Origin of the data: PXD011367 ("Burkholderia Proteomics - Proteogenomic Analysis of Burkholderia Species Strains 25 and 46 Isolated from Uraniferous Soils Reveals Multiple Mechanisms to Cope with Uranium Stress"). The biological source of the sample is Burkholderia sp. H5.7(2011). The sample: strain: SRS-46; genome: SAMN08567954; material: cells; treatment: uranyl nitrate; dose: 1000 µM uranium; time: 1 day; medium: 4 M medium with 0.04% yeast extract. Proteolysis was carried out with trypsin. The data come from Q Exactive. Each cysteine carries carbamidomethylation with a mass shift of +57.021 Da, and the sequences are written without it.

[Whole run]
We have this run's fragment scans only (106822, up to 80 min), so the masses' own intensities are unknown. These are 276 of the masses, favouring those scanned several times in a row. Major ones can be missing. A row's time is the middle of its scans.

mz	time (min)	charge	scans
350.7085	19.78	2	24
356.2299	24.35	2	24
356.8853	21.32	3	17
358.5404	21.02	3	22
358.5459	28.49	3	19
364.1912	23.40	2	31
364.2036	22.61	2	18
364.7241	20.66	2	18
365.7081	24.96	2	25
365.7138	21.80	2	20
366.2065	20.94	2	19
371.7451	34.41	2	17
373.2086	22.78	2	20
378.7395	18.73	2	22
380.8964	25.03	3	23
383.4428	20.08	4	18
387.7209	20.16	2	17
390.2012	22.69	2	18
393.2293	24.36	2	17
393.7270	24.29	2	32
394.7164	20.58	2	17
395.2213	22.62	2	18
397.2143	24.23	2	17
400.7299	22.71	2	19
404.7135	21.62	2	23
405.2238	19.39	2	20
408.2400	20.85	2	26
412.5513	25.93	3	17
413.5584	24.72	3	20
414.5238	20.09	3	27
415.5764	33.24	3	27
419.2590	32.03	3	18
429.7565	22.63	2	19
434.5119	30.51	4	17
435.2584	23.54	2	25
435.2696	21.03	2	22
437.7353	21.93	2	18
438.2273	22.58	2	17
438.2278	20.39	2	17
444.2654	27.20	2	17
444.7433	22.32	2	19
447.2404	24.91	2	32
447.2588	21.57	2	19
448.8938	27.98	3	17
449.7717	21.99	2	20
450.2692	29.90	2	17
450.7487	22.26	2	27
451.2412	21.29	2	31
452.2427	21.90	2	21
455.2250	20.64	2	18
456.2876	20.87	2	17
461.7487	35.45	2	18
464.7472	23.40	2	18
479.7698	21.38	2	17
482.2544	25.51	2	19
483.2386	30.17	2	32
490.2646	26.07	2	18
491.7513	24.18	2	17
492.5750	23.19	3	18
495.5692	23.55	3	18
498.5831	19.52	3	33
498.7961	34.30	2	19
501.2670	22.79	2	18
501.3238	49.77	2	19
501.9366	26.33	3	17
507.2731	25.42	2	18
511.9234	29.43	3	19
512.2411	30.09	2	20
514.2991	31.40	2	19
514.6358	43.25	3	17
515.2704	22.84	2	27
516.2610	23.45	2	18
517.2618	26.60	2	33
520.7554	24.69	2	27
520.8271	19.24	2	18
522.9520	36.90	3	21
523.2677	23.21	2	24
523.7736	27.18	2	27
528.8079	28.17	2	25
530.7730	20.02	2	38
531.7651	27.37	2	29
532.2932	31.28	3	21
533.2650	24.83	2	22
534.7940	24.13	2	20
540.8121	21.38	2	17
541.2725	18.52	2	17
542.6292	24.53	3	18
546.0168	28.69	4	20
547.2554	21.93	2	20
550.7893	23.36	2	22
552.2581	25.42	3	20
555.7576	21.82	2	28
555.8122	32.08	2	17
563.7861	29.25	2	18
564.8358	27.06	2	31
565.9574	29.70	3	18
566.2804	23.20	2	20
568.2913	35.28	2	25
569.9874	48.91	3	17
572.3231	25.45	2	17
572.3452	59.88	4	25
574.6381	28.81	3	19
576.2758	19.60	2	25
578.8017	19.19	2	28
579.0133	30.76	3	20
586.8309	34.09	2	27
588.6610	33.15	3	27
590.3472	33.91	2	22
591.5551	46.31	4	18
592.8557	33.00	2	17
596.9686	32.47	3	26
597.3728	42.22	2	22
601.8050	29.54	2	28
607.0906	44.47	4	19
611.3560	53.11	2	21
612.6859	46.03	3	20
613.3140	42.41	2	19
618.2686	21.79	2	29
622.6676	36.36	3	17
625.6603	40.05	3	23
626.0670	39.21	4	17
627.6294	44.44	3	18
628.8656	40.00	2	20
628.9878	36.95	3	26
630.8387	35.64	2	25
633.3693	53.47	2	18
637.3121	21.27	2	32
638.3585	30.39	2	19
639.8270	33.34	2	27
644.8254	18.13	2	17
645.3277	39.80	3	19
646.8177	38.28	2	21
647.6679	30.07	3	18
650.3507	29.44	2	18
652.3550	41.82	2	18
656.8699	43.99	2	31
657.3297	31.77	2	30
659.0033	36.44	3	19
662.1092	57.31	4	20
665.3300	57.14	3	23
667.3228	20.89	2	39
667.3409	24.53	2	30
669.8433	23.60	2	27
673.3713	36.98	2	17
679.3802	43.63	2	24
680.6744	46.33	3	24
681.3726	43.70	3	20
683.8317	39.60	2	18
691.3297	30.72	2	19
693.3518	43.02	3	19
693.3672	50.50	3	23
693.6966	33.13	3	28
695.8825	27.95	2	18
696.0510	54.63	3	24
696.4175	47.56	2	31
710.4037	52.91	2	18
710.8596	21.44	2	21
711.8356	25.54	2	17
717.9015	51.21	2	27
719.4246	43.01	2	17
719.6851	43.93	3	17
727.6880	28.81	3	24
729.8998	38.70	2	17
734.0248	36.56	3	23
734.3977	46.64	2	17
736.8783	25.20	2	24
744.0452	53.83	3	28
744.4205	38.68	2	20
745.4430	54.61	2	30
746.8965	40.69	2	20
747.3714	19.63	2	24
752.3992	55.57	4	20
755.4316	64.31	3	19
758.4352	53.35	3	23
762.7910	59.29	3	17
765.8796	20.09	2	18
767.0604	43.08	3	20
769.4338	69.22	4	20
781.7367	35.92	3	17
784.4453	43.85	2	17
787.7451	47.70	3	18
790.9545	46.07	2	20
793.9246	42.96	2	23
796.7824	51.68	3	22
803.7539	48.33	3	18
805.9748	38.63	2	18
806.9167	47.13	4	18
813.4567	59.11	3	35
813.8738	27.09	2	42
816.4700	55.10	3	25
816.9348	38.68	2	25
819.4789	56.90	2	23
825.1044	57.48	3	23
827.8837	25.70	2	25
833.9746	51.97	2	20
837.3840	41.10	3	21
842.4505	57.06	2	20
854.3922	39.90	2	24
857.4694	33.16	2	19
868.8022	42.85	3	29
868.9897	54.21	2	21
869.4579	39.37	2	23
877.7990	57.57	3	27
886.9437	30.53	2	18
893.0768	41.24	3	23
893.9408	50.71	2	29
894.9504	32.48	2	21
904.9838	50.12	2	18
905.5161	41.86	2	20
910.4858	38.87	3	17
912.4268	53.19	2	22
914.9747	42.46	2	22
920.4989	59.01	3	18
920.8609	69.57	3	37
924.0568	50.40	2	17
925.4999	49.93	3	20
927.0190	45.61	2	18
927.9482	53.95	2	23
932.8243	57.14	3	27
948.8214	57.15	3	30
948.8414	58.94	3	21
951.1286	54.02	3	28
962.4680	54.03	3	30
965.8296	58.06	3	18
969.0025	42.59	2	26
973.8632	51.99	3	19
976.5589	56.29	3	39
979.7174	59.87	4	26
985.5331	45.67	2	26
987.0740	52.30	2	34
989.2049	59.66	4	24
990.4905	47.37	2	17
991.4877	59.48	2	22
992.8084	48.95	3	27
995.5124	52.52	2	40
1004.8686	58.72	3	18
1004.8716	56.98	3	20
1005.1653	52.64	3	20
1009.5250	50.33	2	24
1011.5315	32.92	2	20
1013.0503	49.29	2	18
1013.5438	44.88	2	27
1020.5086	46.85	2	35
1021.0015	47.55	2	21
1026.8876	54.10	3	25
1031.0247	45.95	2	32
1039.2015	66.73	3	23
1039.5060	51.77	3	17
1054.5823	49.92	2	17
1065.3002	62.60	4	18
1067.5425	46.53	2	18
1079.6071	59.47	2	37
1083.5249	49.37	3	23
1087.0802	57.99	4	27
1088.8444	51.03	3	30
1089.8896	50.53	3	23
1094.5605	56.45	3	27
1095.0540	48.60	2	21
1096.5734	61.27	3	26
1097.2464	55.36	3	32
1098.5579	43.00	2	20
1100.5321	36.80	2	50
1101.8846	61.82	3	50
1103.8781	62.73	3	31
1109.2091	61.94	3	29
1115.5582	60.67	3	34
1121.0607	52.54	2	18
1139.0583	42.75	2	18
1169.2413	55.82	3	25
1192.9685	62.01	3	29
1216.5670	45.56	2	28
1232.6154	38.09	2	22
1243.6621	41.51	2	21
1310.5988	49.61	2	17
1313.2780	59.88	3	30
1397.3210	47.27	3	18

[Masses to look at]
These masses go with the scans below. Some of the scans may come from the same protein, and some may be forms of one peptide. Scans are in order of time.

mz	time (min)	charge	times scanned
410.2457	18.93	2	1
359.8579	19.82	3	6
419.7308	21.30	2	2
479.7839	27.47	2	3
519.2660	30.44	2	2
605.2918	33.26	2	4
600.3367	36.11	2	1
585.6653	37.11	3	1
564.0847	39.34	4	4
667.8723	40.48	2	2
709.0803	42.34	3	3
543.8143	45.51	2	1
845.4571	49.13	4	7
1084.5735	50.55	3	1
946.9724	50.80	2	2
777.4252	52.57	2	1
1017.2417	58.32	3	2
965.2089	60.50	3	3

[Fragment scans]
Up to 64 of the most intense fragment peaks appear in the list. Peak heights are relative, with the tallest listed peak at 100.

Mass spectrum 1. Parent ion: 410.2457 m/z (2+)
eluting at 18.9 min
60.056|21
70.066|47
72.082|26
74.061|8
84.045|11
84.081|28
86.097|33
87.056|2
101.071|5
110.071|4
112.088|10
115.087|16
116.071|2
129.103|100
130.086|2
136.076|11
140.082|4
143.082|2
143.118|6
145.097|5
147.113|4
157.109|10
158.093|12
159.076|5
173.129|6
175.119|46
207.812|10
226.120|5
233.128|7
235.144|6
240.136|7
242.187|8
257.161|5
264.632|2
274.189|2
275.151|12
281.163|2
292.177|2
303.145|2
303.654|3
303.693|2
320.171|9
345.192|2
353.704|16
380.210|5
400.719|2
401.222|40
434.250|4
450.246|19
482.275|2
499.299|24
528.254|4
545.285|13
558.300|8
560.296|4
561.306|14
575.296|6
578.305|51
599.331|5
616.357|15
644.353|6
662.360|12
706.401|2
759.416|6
Best hit: LKQGFAR
P(correct): 95%
From: Acetylglutamate kinase (argB, A0A117XB94, Burkholderia ubonensis)
Peak identities: 578.305 = y5; 175.119 = y1; 86.097 = imm(L/I); 84.081 = imm(K-NH3); 450.246 = y4; 353.704 = y6²⁺; 158.093 = y1-NH3; 84.045 = imm(Q-NH3); 112.088 = imm(R-NH3); 157.109 = y1-H2O; 242.187 = b2; 101.071 = imm(Q); 345.192 = y6-NH3²⁺; 706.401 = y6

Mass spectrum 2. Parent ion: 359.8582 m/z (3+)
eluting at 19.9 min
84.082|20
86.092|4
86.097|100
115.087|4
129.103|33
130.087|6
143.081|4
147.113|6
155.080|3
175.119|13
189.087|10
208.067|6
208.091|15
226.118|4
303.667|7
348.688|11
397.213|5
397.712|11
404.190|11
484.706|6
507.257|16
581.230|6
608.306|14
Best hit: unassigned

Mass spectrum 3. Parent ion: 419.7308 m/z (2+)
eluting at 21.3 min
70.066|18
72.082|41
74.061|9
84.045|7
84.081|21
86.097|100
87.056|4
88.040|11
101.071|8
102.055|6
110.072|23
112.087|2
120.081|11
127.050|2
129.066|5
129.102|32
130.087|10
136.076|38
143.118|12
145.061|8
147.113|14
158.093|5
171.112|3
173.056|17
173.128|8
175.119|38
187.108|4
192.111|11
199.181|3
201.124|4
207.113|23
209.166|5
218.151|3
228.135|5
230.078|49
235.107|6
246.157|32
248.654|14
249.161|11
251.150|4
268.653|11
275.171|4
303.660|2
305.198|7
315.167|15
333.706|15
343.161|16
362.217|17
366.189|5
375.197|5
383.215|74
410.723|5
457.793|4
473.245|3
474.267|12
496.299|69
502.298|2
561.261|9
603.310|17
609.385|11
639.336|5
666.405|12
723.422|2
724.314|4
Best hit: DGGLIHAR
P(correct): 99%
From: Acetylglutamate kinase (argB, A0A117XB94, Burkholderia ubonensis)
Peak identities: 86.097 = imm(L/I); 383.215 = y3; 496.299 = y4; 230.078 = b3; 175.119 = y1; 246.157 = y2; 110.072 = imm(H); 173.056 = b2; 362.217 = y7²⁺; 343.161 = b4; 333.706 = y6²⁺; 315.167 = a4; 248.654 = y4²⁺; 666.405 = y6; 143.118 = internal GL-CO; 88.040 = a1; 609.385 = y5; 145.061 = a2; 305.198 = y5²⁺; 366.189 = y3-NH3; 158.093 = y1-NH3; 410.723 = parent-H2O²⁺; 228.135 = internal GGL; 251.150 = internal IH; 171.112 = internal GL; 112.087 = imm(R-NH3); 723.422 = y7

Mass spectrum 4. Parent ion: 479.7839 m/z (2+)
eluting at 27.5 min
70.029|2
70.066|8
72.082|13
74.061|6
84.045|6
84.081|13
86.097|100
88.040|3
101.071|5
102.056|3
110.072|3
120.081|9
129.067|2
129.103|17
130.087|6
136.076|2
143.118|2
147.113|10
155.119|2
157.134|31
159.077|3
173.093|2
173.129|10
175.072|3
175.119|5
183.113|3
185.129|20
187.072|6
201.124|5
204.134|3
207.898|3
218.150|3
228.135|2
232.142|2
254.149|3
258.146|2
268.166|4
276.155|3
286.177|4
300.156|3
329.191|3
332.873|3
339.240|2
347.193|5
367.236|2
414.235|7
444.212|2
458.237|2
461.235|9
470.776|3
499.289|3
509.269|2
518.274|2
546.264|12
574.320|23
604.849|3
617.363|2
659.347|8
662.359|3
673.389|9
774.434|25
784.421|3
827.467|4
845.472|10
Best hit: LATVLNAEK
P(correct): 99%
From: Acetylglutamate kinase (argB, A0A117XB94, Burkholderia ubonensis)
Peak identities: 86.097 = imm(L/I); 157.134 = a2; 774.434 = y7; 574.320 = y5; 185.129 = b2; 129.103 = y1-H2O; 84.081 = imm(K-NH3); 72.082 = imm(V); 147.113 = y1; 173.129 = internal TV-CO; 845.472 = y8; 673.389 = y6; 461.235 = y4; 414.235 = y8-H2O²⁺; 130.087 = y1-NH3; 74.061 = imm(T); 84.045 = imm(E-H2O); 201.124 = internal TV; 347.193 = y3; 286.177 = b3; 827.467 = y8-H2O; 268.166 = b3-H2O; 102.056 = imm(E); 470.776 = parent-H2O²⁺; 183.113 = internal TV-H2O; 276.155 = y2; 367.236 = b4-H2O; 444.212 = y4-NH3; 258.146 = y2-H2O; 228.135 = internal LN; 173.093 = internal AT

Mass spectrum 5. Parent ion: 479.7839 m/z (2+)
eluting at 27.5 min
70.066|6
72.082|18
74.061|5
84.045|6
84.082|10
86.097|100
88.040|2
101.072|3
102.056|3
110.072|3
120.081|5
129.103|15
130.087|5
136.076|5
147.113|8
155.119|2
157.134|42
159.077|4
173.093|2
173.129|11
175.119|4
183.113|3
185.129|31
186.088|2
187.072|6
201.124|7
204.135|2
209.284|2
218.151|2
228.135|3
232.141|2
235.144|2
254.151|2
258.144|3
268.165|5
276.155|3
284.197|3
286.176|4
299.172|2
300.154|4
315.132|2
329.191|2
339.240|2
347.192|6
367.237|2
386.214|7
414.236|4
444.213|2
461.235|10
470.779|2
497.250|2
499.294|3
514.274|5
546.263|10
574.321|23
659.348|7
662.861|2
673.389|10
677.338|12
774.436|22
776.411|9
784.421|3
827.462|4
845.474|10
Same precursor as scan 4 and at about the same time. Recurring here: that scan's y1, y2, y3, y4, y5, y6, y7 and y8.
Best hit: LATVLNAEK
P(correct): 99%
From: Acetylglutamate kinase (argB, A0A117XB94, Burkholderia ubonensis)
Peak identities: 86.097 = imm(L/I); 157.134 = a2; 185.129 = b2; 574.321 = y5; 774.436 = y7; 72.082 = imm(V); 129.103 = y1-H2O; 173.129 = internal TV-CO; 461.235 = y4; 84.082 = imm(K-NH3); 845.474 = y8; 673.389 = y6; 147.113 = y1; 201.124 = internal TV; 347.192 = y3; 84.045 = imm(E-H2O); 268.165 = b3-H2O; 130.087 = y1-NH3; 74.061 = imm(T); 414.236 = y8-H2O²⁺; 827.462 = y8-H2O; 286.176 = b3; 183.113 = internal TV-H2O; 276.155 = y2; 258.144 = y2-H2O; 102.056 = imm(E); 228.135 = internal LN; 186.088 = internal NA; 444.213 = y4-NH3; 173.093 = internal AT; 315.132 = internal NAE; 470.779 = parent-H2O²⁺; 367.237 = b4-H2O; 299.172 = internal LNA
Likely co-fragmented peptide: ALVYQGPGR (2+), giving 175.119 = y1; 232.141 = y2; 284.197 = b3; 329.191 = y3; 386.214 = y4; 514.274 = y5; 677.338 = y6; 776.411 = y7

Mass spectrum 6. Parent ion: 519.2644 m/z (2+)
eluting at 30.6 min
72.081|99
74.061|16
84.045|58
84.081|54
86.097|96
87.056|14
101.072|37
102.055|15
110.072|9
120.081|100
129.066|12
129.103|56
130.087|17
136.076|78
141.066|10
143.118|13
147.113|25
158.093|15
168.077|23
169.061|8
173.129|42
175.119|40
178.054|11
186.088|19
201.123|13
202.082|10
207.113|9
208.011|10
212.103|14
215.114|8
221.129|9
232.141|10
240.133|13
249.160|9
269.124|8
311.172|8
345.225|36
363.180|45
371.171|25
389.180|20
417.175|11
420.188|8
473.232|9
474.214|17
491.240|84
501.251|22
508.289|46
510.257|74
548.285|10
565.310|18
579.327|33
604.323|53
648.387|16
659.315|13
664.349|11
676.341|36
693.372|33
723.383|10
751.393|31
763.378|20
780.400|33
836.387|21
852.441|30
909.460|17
Best hit: QGTFIQGMR
P(correct): 99%
From: Acetylglutamate kinase (argB, A0A117XB94, Burkholderia ubonensis)
Peak identities: 120.081 = imm(F); 86.097 = imm(L/I); 491.240 = y4; 510.257 = parent-H2O²⁺; 84.045 = imm(Q-NH3); 604.323 = y5; 363.180 = y3; 175.119 = y1; 101.072 = a1; 751.393 = y6; 852.441 = y7; 168.077 = b2-H2O; 186.088 = b2; 474.214 = y4-NH3; 909.460 = y8; 74.061 = imm(T); 158.093 = a2; 417.175 = b4-NH3; 473.232 = y4-H2O; 269.124 = b3-H2O; 169.061 = b2-NH3

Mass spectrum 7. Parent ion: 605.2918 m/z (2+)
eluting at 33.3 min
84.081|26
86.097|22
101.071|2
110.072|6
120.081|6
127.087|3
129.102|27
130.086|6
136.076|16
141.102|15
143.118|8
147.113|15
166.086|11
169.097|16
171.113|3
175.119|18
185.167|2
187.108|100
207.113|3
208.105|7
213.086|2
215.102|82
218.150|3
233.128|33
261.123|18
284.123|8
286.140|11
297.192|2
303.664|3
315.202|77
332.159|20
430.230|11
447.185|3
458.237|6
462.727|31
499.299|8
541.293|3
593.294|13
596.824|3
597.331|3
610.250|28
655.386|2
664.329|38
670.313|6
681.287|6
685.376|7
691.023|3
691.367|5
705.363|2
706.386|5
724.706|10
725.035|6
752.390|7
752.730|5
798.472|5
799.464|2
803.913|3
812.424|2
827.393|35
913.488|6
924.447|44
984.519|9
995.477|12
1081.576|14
Best hit: DVAPYAYDPAK
P(correct): 99%
From: ABC transporter substrate-binding protein (C5615_01430, A0A2S8J5L5, Burkholderia cepacia)
Peak identities: 187.108 = a2; 215.102 = b2; 315.202 = y3; 924.447 = y8; 664.329 = y6; 827.393 = y7; 233.128 = internal PY-CO; 462.727 = y8²⁺; 610.250 = internal PYAYD; 129.102 = y1-H2O; 84.081 = imm(K-NH3); 332.159 = internal APY; 261.123 = internal PY; 169.097 = internal AP; 136.076 = imm(Y); 141.102 = internal AP-CO; 147.113 = y1; 593.294 = y5; 995.477 = y9; 286.140 = b3; 430.230 = y4; 143.118 = internal VA-CO; 284.123 = internal DPA; 130.086 = y1-NH3; 218.150 = y2; 447.185 = internal AYDP; 171.113 = internal VA; 213.086 = internal DP; 297.192 = y3-H2O

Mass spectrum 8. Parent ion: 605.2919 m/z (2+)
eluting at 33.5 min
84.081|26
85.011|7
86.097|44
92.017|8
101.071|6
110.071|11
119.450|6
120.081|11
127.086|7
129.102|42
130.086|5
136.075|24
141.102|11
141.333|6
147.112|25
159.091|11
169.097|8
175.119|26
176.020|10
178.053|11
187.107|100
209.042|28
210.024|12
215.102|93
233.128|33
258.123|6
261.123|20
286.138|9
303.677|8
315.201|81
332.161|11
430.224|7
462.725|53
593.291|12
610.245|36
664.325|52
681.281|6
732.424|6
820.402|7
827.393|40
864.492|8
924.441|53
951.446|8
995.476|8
The same precursor as scan 7 and at about the same time. Shared peaks include that scan's y3, y4, y5, y6, y7, y8, y8²⁺ and y9.
Best hit: DVAPYAYDPAK
P(correct): 99%
From: ABC transporter substrate-binding protein (C5615_01430, A0A2S8J5L5, Burkholderia cepacia)
Peak identities: 187.107 = a2; 215.102 = b2; 315.201 = y3; 924.441 = y8; 462.725 = y8²⁺; 664.325 = y6; 129.102 = y1-H2O; 827.393 = y7; 610.245 = internal PYAYD; 233.128 = internal PY-CO; 84.081 = imm(K-NH3); 147.112 = y1; 136.075 = imm(Y); 261.123 = internal PY; 593.291 = y5; 332.161 = internal APY; 141.102 = internal AP-CO; 286.138 = b3; 995.476 = y9; 169.097 = internal AP; 430.224 = y4; 130.086 = y1-NH3

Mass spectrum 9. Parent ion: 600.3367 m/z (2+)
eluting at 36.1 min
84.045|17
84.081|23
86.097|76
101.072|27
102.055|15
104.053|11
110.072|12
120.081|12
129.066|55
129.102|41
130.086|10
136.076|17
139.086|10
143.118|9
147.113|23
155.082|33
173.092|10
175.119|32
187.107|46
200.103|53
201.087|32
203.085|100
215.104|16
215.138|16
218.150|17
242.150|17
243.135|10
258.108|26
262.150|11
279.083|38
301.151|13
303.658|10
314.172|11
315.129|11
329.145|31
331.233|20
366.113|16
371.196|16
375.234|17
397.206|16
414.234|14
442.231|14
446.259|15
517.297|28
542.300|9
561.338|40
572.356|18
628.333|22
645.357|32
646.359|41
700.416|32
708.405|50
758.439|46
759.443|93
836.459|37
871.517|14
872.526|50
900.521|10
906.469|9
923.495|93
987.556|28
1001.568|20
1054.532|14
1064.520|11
Best hit: AGAELLQADLAK
P(correct): 99%
From: a variant or close relative of ABC transporter substrate-binding protein (C5615_01430, A0A2S8J5L5, Burkholderia cepacia)
Peak identities: 86.097 = imm(L/I); 129.066 = b2; 200.103 = b3; 758.439 = y7; 129.102 = y1-H2O; 645.357 = y6; 329.145 = b4; 517.297 = y5; 101.072 = a2; 258.108 = internal GAE; 147.113 = y1; 84.081 = imm(K-NH3); 628.333 = y6-NH3; 331.233 = y3; 84.045 = imm(E-H2O); 218.150 = y2; 446.259 = y4; 102.055 = imm(E); 871.517 = y8; 414.234 = a5; 442.231 = b5; 301.151 = a4; 314.172 = y6-H2O²⁺; 315.129 = internal QAD; 130.086 = y1-NH3

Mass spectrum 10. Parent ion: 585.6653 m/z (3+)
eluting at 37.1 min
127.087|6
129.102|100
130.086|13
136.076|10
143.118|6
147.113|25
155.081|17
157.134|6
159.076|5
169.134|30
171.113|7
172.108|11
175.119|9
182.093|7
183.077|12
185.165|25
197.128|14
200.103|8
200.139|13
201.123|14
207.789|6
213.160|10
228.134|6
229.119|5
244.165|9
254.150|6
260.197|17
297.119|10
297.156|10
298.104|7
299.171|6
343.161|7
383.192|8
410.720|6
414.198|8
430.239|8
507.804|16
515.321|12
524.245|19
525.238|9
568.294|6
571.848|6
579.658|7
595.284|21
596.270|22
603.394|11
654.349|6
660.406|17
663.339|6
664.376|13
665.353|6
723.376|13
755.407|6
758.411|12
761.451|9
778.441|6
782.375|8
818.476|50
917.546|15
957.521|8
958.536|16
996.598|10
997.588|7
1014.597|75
Best hit: QADLNAKPVGTGPFVLK
P(correct): 99%
From: ABC transporter substrate-binding protein (C5615_01430, A0A2S8J5L5, Burkholderia cepacia)
Peak identities: 129.102 = y1-H2O; 1014.597 = y10; 818.476 = y8; 169.134 = internal PV-CO; 147.113 = y1; 185.165 = internal VL-CO; 596.270 = b6-NH3; 595.284 = b6-H2O; 524.245 = b5-H2O; 155.081 = internal GP; 260.197 = y2; 660.406 = y6; 507.804 = y10²⁺; 917.546 = y9; 201.123 = internal DL-CO; 197.128 = internal PV; 200.139 = internal AK; 723.376 = b7-H2O; 130.086 = y1-NH3; 183.077 = b2-NH3; 603.394 = y5; 172.108 = a2; 996.598 = y10-H2O; 297.119 = b3-H2O; 213.160 = internal VL; 761.451 = y7; 200.103 = b2; 414.198 = internal ADLN; 579.658 = parent-H2O³⁺; 182.093 = b2-H2O; 298.104 = b3-NH3; 343.161 = internal DLN; 410.720 = b8-H2O²⁺; 254.150 = internal PVG; 568.294 = b12-NH3²⁺; 127.087 = internal GP-CO; 228.134 = internal LN; 778.441 = y15²⁺; 571.848 = y11²⁺; 299.171 = internal LNA; 159.076 = internal GT; 229.119 = internal DL

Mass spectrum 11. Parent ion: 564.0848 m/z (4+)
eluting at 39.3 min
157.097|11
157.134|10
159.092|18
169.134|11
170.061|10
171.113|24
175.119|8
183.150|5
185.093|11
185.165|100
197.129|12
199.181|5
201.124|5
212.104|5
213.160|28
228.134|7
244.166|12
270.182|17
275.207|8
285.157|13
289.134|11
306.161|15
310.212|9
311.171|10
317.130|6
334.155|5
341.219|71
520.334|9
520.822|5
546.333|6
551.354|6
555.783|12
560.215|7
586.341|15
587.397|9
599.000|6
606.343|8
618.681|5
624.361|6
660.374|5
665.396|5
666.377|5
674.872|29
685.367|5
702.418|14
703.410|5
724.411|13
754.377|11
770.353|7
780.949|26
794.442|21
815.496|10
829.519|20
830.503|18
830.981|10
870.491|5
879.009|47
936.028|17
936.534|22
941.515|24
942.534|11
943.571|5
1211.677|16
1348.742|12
Best hit: LVGINPVIVHGGGPQIDQALKK
P(correct): 99%
From: Acetylglutamate kinase (argB, A0A117XB94, Burkholderia ubonensis)
Peak identities: 185.165 = a2; 879.009 = y17²⁺; 674.872 = y13²⁺; 213.160 = b2; 780.949 = y15²⁺; 171.113 = internal GI; 936.534 = y18²⁺ isotope; 270.182 = b3; 936.028 = y18²⁺; 1211.677 = y12; 586.341 = y17³⁺; 702.418 = y6; 724.411 = y14²⁺; 285.157 = internal GIN; 197.129 = internal PV; 1348.742 = y13; 157.097 = internal VG; 169.134 = internal PV-CO; 815.496 = y7; 311.171 = internal NPV; 587.397 = y5; 310.212 = internal PVI; 275.207 = y2; 606.343 = y12²⁺; 228.134 = internal IN; 624.361 = y18³⁺; 870.491 = y17-NH3²⁺; 212.104 = internal NP; 943.571 = y8

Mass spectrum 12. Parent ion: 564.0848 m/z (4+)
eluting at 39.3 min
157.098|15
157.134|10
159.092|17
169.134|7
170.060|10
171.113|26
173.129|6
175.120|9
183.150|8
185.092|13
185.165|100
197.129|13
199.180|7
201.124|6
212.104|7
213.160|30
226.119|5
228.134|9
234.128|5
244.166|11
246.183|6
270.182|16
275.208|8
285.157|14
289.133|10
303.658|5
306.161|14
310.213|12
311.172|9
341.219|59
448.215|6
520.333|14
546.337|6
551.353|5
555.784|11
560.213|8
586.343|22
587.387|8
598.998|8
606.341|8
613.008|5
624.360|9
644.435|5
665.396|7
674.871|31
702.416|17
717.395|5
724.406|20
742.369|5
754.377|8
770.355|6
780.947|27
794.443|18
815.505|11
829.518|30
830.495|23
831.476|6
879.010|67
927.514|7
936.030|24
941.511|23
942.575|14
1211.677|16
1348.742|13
Same precursor as scan 11 and at about the same time. Shared peaks include that scan's y13, y13²⁺, y14²⁺, y15²⁺, y17²⁺, y17³⁺, y18²⁺ and y18³⁺.
Best hit: LVGINPVIVHGGGPQIDQALKK
P(correct): 99%
From: Acetylglutamate kinase (argB, A0A117XB94, Burkholderia ubonensis)
Peak identities: 185.165 = a2; 879.010 = y17²⁺; 674.871 = y13²⁺; 213.160 = b2; 780.947 = y15²⁺; 171.113 = internal GI; 936.030 = y18²⁺; 586.343 = y17³⁺; 724.406 = y14²⁺; 702.416 = y6; 1211.677 = y12; 270.182 = b3; 157.098 = internal VG; 285.157 = internal GIN; 197.129 = internal PV; 1348.742 = y13; 310.213 = internal PVI; 815.505 = y7; 311.172 = internal NPV; 228.134 = internal IN; 624.360 = y18³⁺; 606.341 = y12²⁺; 275.208 = y2; 587.387 = y5; 169.134 = internal PV-CO; 212.104 = internal NP; 927.514 = y18-NH3²⁺; 226.119 = internal PQ

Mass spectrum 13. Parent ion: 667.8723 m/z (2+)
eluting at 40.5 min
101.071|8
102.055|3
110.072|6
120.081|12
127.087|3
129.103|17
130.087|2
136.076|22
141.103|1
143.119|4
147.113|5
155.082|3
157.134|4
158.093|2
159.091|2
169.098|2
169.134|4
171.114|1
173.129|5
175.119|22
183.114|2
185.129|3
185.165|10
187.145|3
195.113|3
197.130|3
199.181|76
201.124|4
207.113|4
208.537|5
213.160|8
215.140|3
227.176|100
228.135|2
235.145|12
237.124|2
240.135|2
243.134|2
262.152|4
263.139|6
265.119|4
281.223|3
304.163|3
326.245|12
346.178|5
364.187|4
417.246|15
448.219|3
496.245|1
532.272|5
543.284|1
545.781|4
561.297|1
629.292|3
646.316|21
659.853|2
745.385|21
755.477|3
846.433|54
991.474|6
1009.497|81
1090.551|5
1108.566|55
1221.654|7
Best hit: ILVYTVNDLER
P(correct): 99%
From: Glycerophosphoryl diester phosphodiesterase (ugpQ, A0AA89CGP3, Burkholderia cepacia)
Peak identities: 227.176 = b2; 1009.497 = y8; 199.181 = a2; 1108.566 = y9; 846.433 = y7; 136.076 = imm(Y); 175.119 = y1; 646.316 = y5; 745.385 = y6; 417.246 = y3; 235.145 = internal VY-CO; 326.245 = b3; 185.165 = internal LV-CO; 213.160 = internal LV; 1221.654 = y10; 263.139 = internal VY; 532.272 = y4; 173.129 = internal TV-CO; 1090.551 = y9-H2O; 364.187 = y6-H2O²⁺; 201.124 = internal TV; 265.119 = internal YT; 545.781 = y9-H2O²⁺; 629.292 = y5-NH3; 304.163 = y2; 102.055 = imm(E); 215.140 = internal LE-CO; 243.134 = internal LE; 237.124 = internal YT-CO; 183.114 = internal TV-H2O; 158.093 = y1-NH3; 496.245 = y8-H2O²⁺

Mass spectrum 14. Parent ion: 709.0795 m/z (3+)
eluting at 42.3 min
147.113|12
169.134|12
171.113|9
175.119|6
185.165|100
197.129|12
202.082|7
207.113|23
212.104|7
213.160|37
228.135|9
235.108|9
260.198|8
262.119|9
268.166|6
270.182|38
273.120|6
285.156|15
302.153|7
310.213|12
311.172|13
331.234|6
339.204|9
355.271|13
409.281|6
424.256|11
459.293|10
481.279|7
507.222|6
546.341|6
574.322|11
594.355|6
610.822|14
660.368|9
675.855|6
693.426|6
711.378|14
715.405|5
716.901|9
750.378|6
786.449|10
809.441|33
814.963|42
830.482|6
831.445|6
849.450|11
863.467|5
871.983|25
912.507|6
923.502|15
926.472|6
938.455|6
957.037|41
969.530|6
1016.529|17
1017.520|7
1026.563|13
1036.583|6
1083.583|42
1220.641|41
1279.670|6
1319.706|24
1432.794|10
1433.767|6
Compared with scan 11, this peptide measures about 128.09 Da lighter. Recurring here: that scan's b2 and b3. Shifted by that mass: that scan's y2 to 147.113 (y1 here), y5 to 459.293 (y4 here), y6 to 574.322 (y5 here), y12 to 1083.583 (y11 here), y13 to 1220.641 (y12 here).
Best hit: LVGINPVIVHGGGPQIDQALK
P(correct): 99%
From: Acetylglutamate kinase (argB, A0A117XB94, Burkholderia ubonensis)
Peak identities: 185.165 = a2; 1083.583 = y11; 814.963 = y16²⁺; 957.037 = y19²⁺; 1220.641 = y12; 270.182 = b3; 213.160 = b2; 871.983 = y17²⁺; 1319.706 = y13; 285.156 = internal GIN; 610.822 = y12²⁺; 311.172 = internal NPV; 1026.563 = y10; 169.134 = internal PV-CO; 197.129 = internal PV; 147.113 = y1; 310.213 = internal PVI; 424.256 = internal INPV; 574.322 = y5; 1432.794 = y14; 459.293 = y4; 171.113 = internal GI; 716.901 = y14²⁺; 339.204 = internal PQI; 228.135 = internal IN; 260.198 = y2; 212.104 = internal NP; 409.281 = internal PVIV; 331.234 = y3; 969.530 = y9; 546.341 = internal PVIVH; 912.507 = y8; 693.426 = b7; 594.355 = b6; 863.467 = y17-NH3²⁺

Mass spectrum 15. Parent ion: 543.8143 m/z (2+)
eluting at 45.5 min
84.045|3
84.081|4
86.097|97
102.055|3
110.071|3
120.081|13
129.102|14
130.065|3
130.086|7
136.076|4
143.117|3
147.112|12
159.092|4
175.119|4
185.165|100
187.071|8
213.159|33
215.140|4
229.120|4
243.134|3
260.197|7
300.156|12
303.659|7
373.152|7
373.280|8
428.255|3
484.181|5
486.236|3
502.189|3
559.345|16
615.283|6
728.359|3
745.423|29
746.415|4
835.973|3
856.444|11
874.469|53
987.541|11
Best hit: VIEWGELIK
P(correct): 99%
From: ABC transporter substrate-binding protein (C5615_01430, A0A2S8J5L5, Burkholderia cepacia)
Peak identities: 185.165 = a2; 86.097 = imm(L/I); 874.469 = y7; 213.159 = b2; 745.423 = y6; 559.345 = y5; 129.102 = y1-H2O; 300.156 = internal GEL; 147.112 = y1; 987.541 = y8; 187.071 = internal GE; 373.280 = y3; 260.197 = y2; 130.086 = y1-NH3; 373.152 = internal EWG; 84.081 = imm(K-NH3); 159.092 = imm(W); 215.140 = internal IE-CO; 502.189 = internal EWGE; 486.236 = internal IEWG; 243.134 = internal IE; 84.045 = imm(E-H2O); 102.055 = imm(E)

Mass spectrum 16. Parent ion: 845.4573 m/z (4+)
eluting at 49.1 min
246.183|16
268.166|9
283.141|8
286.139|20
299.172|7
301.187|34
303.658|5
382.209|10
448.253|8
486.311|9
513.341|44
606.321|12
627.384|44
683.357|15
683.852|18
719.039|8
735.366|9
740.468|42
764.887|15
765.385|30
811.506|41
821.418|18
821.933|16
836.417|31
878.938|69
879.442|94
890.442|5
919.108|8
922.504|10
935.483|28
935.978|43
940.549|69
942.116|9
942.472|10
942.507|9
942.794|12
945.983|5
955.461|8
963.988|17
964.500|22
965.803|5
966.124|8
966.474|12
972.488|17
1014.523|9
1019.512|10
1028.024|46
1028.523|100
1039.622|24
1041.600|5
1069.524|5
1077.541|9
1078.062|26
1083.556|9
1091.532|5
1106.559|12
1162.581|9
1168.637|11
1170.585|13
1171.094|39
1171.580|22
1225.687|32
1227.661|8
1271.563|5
Best hit: KLLMPDRDNPGQYIDIGQVGEVEAINPAVVK
P(correct): 90%
From: Acetylglutamate kinase (argB, A0A117XB94, Burkholderia ubonensis)
Peak identities: 1028.523 = b18²⁺ isotope; 879.442 = b15²⁺ isotope; 878.938 = b15²⁺; 940.549 = y9; 1028.024 = b18²⁺; 627.384 = y6; 513.341 = y5; 935.978 = b16²⁺ isotope; 740.468 = y7; 811.506 = y8; 1225.687 = y12; 935.483 = b16²⁺; 1039.622 = y10; 286.139 = internal DIG; 821.418 = b14²⁺; 963.988 = b17²⁺; 246.183 = y2; 764.887 = b13²⁺; 683.357 = b12²⁺; 1170.585 = b21²⁺; 1168.637 = y11; 1019.512 = b18-NH3²⁺; 382.209 = internal NPAV; 1077.541 = b19²⁺; 268.166 = internal PAV; 1162.581 = b10-H2O; 486.311 = b4; 1083.556 = b9; 955.461 = b17-NH3²⁺; 283.141 = internal PGQ; 299.172 = internal IGQ

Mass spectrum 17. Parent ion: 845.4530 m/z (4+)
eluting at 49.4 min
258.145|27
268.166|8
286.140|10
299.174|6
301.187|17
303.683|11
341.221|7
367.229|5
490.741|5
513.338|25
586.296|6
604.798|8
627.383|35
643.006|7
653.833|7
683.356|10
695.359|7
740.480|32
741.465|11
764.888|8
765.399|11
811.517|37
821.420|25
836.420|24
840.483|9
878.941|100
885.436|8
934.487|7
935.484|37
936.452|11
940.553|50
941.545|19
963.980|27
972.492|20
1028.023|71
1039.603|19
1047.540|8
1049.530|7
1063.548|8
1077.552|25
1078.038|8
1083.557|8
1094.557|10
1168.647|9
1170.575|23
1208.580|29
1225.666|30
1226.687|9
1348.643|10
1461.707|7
Same precursor as scan 16 and at about the same time. Shared peaks include that scan's y5, y6, y7, y8, y9, y10, y11 and y12.
Best hit: KLLMPDRDNPGQYIDIGQVGEVEAINPAVVK
P(correct): 99%
From: Acetylglutamate kinase (argB, A0A117XB94, Burkholderia ubonensis)
Peak identities: 878.941 = b15²⁺; 1028.023 = b18²⁺; 940.553 = y9; 935.484 = b16²⁺; 811.517 = y8; 627.383 = y6; 740.480 = y7; 1225.666 = y12; 963.980 = b17²⁺; 513.338 = y5; 1077.552 = b19²⁺; 821.420 = b14²⁺; 1170.575 = b21²⁺; 1039.603 = y10; 683.356 = b12²⁺; 1348.643 = b12-NH3; 286.140 = internal DIG; 1168.647 = y11; 268.166 = internal PAV; 1083.557 = b9; 764.888 = b13²⁺; 643.006 = b17³⁺; 299.174 = internal IGQ; 586.296 = b15³⁺

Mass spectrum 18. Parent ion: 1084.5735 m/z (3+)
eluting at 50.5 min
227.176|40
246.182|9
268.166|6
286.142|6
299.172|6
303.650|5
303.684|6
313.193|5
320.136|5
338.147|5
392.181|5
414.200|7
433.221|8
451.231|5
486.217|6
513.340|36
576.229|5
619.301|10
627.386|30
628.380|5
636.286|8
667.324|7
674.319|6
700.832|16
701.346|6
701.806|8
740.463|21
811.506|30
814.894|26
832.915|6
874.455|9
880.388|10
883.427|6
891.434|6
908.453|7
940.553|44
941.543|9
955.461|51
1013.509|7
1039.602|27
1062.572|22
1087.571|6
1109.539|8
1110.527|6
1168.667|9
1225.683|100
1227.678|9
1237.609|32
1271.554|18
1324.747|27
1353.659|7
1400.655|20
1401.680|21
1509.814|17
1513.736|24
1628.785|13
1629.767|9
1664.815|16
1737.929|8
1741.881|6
Best hit: LLMPDRDNPGQYIDIGQVGEVEAINPAVVK isolated at M+1
P(correct): 99%
From: Acetylglutamate kinase (argB, A0A117XB94, Burkholderia ubonensis)
Peak identities: 1225.683 = y12; 955.461 = b8; 940.553 = y9; 227.176 = b2; 513.340 = y5; 1237.609 = b11; 811.506 = y8; 627.386 = y6; 1039.602 = y10; 1324.747 = y13; 814.894 = b14²⁺; 1513.736 = b13; 1062.572 = y20-H2O²⁺; 740.463 = y7; 1400.655 = b12; 1509.814 = y15; 700.832 = b12²⁺; 1628.785 = b14; 619.301 = b11²⁺; 246.182 = y2; 1168.667 = y11; 1737.929 = y17; 1109.539 = b10; 414.200 = internal DIGQ; 1013.509 = b18²⁺; 1741.881 = b15; 286.142 = internal DIG; 674.319 = internal PGQYID; 891.434 = b16-NH3²⁺; 299.172 = internal IGQ; 268.166 = internal PAV; 392.181 = internal YID

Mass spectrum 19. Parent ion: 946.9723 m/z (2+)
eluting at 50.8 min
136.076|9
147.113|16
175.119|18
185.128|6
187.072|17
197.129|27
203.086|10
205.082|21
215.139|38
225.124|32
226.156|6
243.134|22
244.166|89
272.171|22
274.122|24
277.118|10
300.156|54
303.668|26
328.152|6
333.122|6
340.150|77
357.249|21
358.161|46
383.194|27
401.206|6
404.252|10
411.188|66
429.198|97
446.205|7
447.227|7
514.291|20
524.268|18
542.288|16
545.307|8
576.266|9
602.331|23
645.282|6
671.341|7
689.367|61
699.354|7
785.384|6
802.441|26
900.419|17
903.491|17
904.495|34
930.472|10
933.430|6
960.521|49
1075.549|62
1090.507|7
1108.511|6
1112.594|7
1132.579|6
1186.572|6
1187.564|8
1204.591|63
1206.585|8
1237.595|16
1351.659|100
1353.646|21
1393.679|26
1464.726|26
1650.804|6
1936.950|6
Best hit: EIDALFEDGTISGGMLPK
P(correct): 99%
From: Acetylglutamate kinase (argB, A0A117XB94, Burkholderia ubonensis)
Peak identities: 1351.659 = y13; 429.198 = b4; 244.166 = y2; 340.150 = b3-H2O; 411.188 = b4-H2O; 1204.591 = b11; 1075.549 = y11; 689.367 = y7; 300.156 = internal IDA; 960.521 = y10; 358.161 = b3; 215.139 = a2; 225.124 = b2-H2O; 802.441 = y8; 1464.726 = y14; 602.331 = y6; 243.134 = b2; 357.249 = y3; 514.291 = a5; 524.268 = b5-H2O; 187.072 = internal DA; 903.491 = y9; 542.288 = b5; 147.113 = y1; 277.118 = internal FE; 545.307 = y5; 1187.564 = y12-NH3; 671.341 = b6-H2O; 447.227 = internal DALF; 401.206 = a4; 333.122 = internal SGGM; 1650.804 = y16; 1186.572 = b11-H2O; 933.430 = b8; 185.128 = internal AL; 226.156 = y2-H2O

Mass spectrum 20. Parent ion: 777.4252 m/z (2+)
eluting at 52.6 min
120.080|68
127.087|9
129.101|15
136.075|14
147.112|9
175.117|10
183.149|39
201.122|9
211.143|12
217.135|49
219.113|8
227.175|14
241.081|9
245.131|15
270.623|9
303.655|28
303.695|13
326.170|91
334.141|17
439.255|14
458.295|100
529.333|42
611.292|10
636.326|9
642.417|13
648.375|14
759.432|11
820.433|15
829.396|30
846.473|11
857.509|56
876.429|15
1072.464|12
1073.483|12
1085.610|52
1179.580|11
Best hit: [+42.0106]-SEPIDLSQIAPTLK
P(correct): 99%
From: Acetylglutamate kinase (argB, A0A117XB94, Burkholderia ubonensis)
Peak identities: 458.295 = y4; 326.170 = internal PID; 857.509 = y8; 1085.610 = y10; 529.333 = y5; 129.101 = y1-H2O; 439.255 = internal PIDL; 648.375 = y12²⁺; 642.417 = y6; 147.112 = y1; 241.081 = b2-H2O

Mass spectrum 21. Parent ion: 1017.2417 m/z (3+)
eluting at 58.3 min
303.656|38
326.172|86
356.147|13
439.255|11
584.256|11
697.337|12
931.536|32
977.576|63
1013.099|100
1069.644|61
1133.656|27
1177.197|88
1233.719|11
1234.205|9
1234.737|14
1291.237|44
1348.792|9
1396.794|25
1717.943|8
Best hit: [+42.0106]-SEPIDLSQIAPTLKAEILAEALPYIRR
P(correct): 90%
From: Acetylglutamate kinase (argB, A0A117XB94, Burkholderia ubonensis)
Peak identities: 1013.099 = y18²⁺; 1177.197 = y21²⁺; 326.172 = internal PID; 977.576 = y17²⁺; 1069.644 = y19²⁺; 1291.237 = y23²⁺; 1133.656 = y20²⁺; 356.147 = b3; 697.337 = b6; 439.255 = internal PIDL; 584.256 = b5; 1233.719 = y22²⁺

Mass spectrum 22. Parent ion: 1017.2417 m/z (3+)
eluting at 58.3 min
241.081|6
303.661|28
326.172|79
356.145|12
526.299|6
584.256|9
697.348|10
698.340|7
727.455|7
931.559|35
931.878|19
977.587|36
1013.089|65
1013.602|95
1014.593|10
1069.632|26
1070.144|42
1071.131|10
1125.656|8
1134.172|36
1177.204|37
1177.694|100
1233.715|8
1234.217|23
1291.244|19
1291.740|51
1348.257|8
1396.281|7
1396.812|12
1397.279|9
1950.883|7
The same precursor as scan 21 and at about the same time. The peaks in common include scan 21's b5, b6, y17²⁺, y18²⁺, y19²⁺, y21²⁺, y22²⁺ and y23²⁺.
Best hit: [+42.0106]-SEPIDLSQIAPTLKAEILAEALPYIRR
P(correct): 90%
From: Acetylglutamate kinase (argB, A0A117XB94, Burkholderia ubonensis)
Peak identities: 326.172 = internal PID; 1013.089 = y18²⁺; 1291.740 = y23²⁺ isotope; 1177.204 = y21²⁺; 977.587 = y17²⁺; 1069.632 = y19²⁺; 1234.217 = y22²⁺ isotope; 1291.244 = y23²⁺; 356.145 = b3; 697.348 = b6; 584.256 = b5; 1233.715 = y22²⁺; 1396.281 = y25²⁺; 241.081 = b2-H2O

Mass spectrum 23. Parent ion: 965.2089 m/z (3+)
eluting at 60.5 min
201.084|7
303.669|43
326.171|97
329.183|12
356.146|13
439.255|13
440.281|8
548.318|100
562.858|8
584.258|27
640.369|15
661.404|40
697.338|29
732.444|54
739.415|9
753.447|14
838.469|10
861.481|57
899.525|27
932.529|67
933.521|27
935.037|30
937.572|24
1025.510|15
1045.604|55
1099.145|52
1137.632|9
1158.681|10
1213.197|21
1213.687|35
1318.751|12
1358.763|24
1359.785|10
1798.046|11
Compared with scan 21, this peptide measures about 156.10 Da lighter. The peaks in common include scan 21's b3, b5 and b6. Shifted by that mass, divided by the ion's charge: scan 21's y17²⁺ to 899.525 (y16²⁺ here), y18²⁺ to 935.037 (y17²⁺ here), y21²⁺ to 1099.145 (y20²⁺ here), y23²⁺ to 1213.197 (y22²⁺ here).
Best hit: [+42.0106]-SEPIDLSQIAPTLKAEILAEALPYIR
P(correct): 99%
From: Acetylglutamate kinase (argB, A0A117XB94, Burkholderia ubonensis)
Peak identities: 548.318 = y4; 326.171 = internal PID; 932.529 = y8; 861.481 = y7; 1045.604 = y9; 732.444 = y6; 1099.145 = y20²⁺; 661.404 = y5; 935.037 = y17²⁺; 697.338 = b6; 899.525 = y16²⁺; 584.258 = b5; 1358.763 = y12; 1213.197 = y22²⁺; 1025.510 = b9; 640.369 = internal PTLKAE; 356.146 = b3; 439.255 = internal PIDL; 329.183 = internal LSQ; 1798.046 = y16; 1158.681 = y10

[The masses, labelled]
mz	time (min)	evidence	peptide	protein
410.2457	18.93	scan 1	LKQGFAR	argB
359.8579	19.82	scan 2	unknown	-
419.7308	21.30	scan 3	DGGLIHAR	argB
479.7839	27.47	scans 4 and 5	LATVLNAEK	argB
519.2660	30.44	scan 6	QGTFIQGMR	argB
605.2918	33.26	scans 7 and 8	DVAPYAYDPAK	ABC transporter substrate-binding protein (A0A2S8J5L5)
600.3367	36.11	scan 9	AGAELLQADLAK	a variant or close relative of ABC transporter substrate-binding protein (A0A2S8J5L5)
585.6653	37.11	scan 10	QADLNAKPVGTGPFVLK	ABC transporter substrate-binding protein (A0A2S8J5L5)
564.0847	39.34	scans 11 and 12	LVGINPVIVHGGGPQIDQALKK	argB
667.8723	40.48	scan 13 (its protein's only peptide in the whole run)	ILVYTVNDLER	ugpQ (rests on one peptide)
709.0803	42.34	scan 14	LVGINPVIVHGGGPQIDQALK	argB
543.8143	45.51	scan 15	VIEWGELIK	ABC transporter substrate-binding protein (A0A2S8J5L5)
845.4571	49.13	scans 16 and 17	KLLMPDRDNPGQYIDIGQVGEVEAINPAVVK	argB
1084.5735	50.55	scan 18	LLMPDRDNPGQYIDIGQVGEVEAINPAVVK isolated at M+1	argB
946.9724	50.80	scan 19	EIDALFEDGTISGGMLPK	argB
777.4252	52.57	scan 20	[+42.0106]-SEPIDLSQIAPTLK	argB
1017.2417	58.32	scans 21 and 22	[+42.0106]-SEPIDLSQIAPTLKAEILAEALPYIRR	argB
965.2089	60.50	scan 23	[+42.0106]-SEPIDLSQIAPTLKAEILAEALPYIR	argB

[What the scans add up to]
- Scans 1, 3, 4, 5, 6, 11, 12, 14, 16, 17, 18, 19, 20, 21, 22 and 23: 12 peptides of Acetylglutamate kinase (argB, A0A117XB94, Burkholderia ubonensis). These scans cover residues 2-28, 48-54, 61-82, 86-94, 134-172, 206-214 and 239-256 of its 299 residues.
- Scans 7, 8, 9, 10 and 15: 4 peptides of ABC transporter substrate-binding protein (C5615_01430, A0A2S8J5L5, Burkholderia cepacia) or of its close relatives.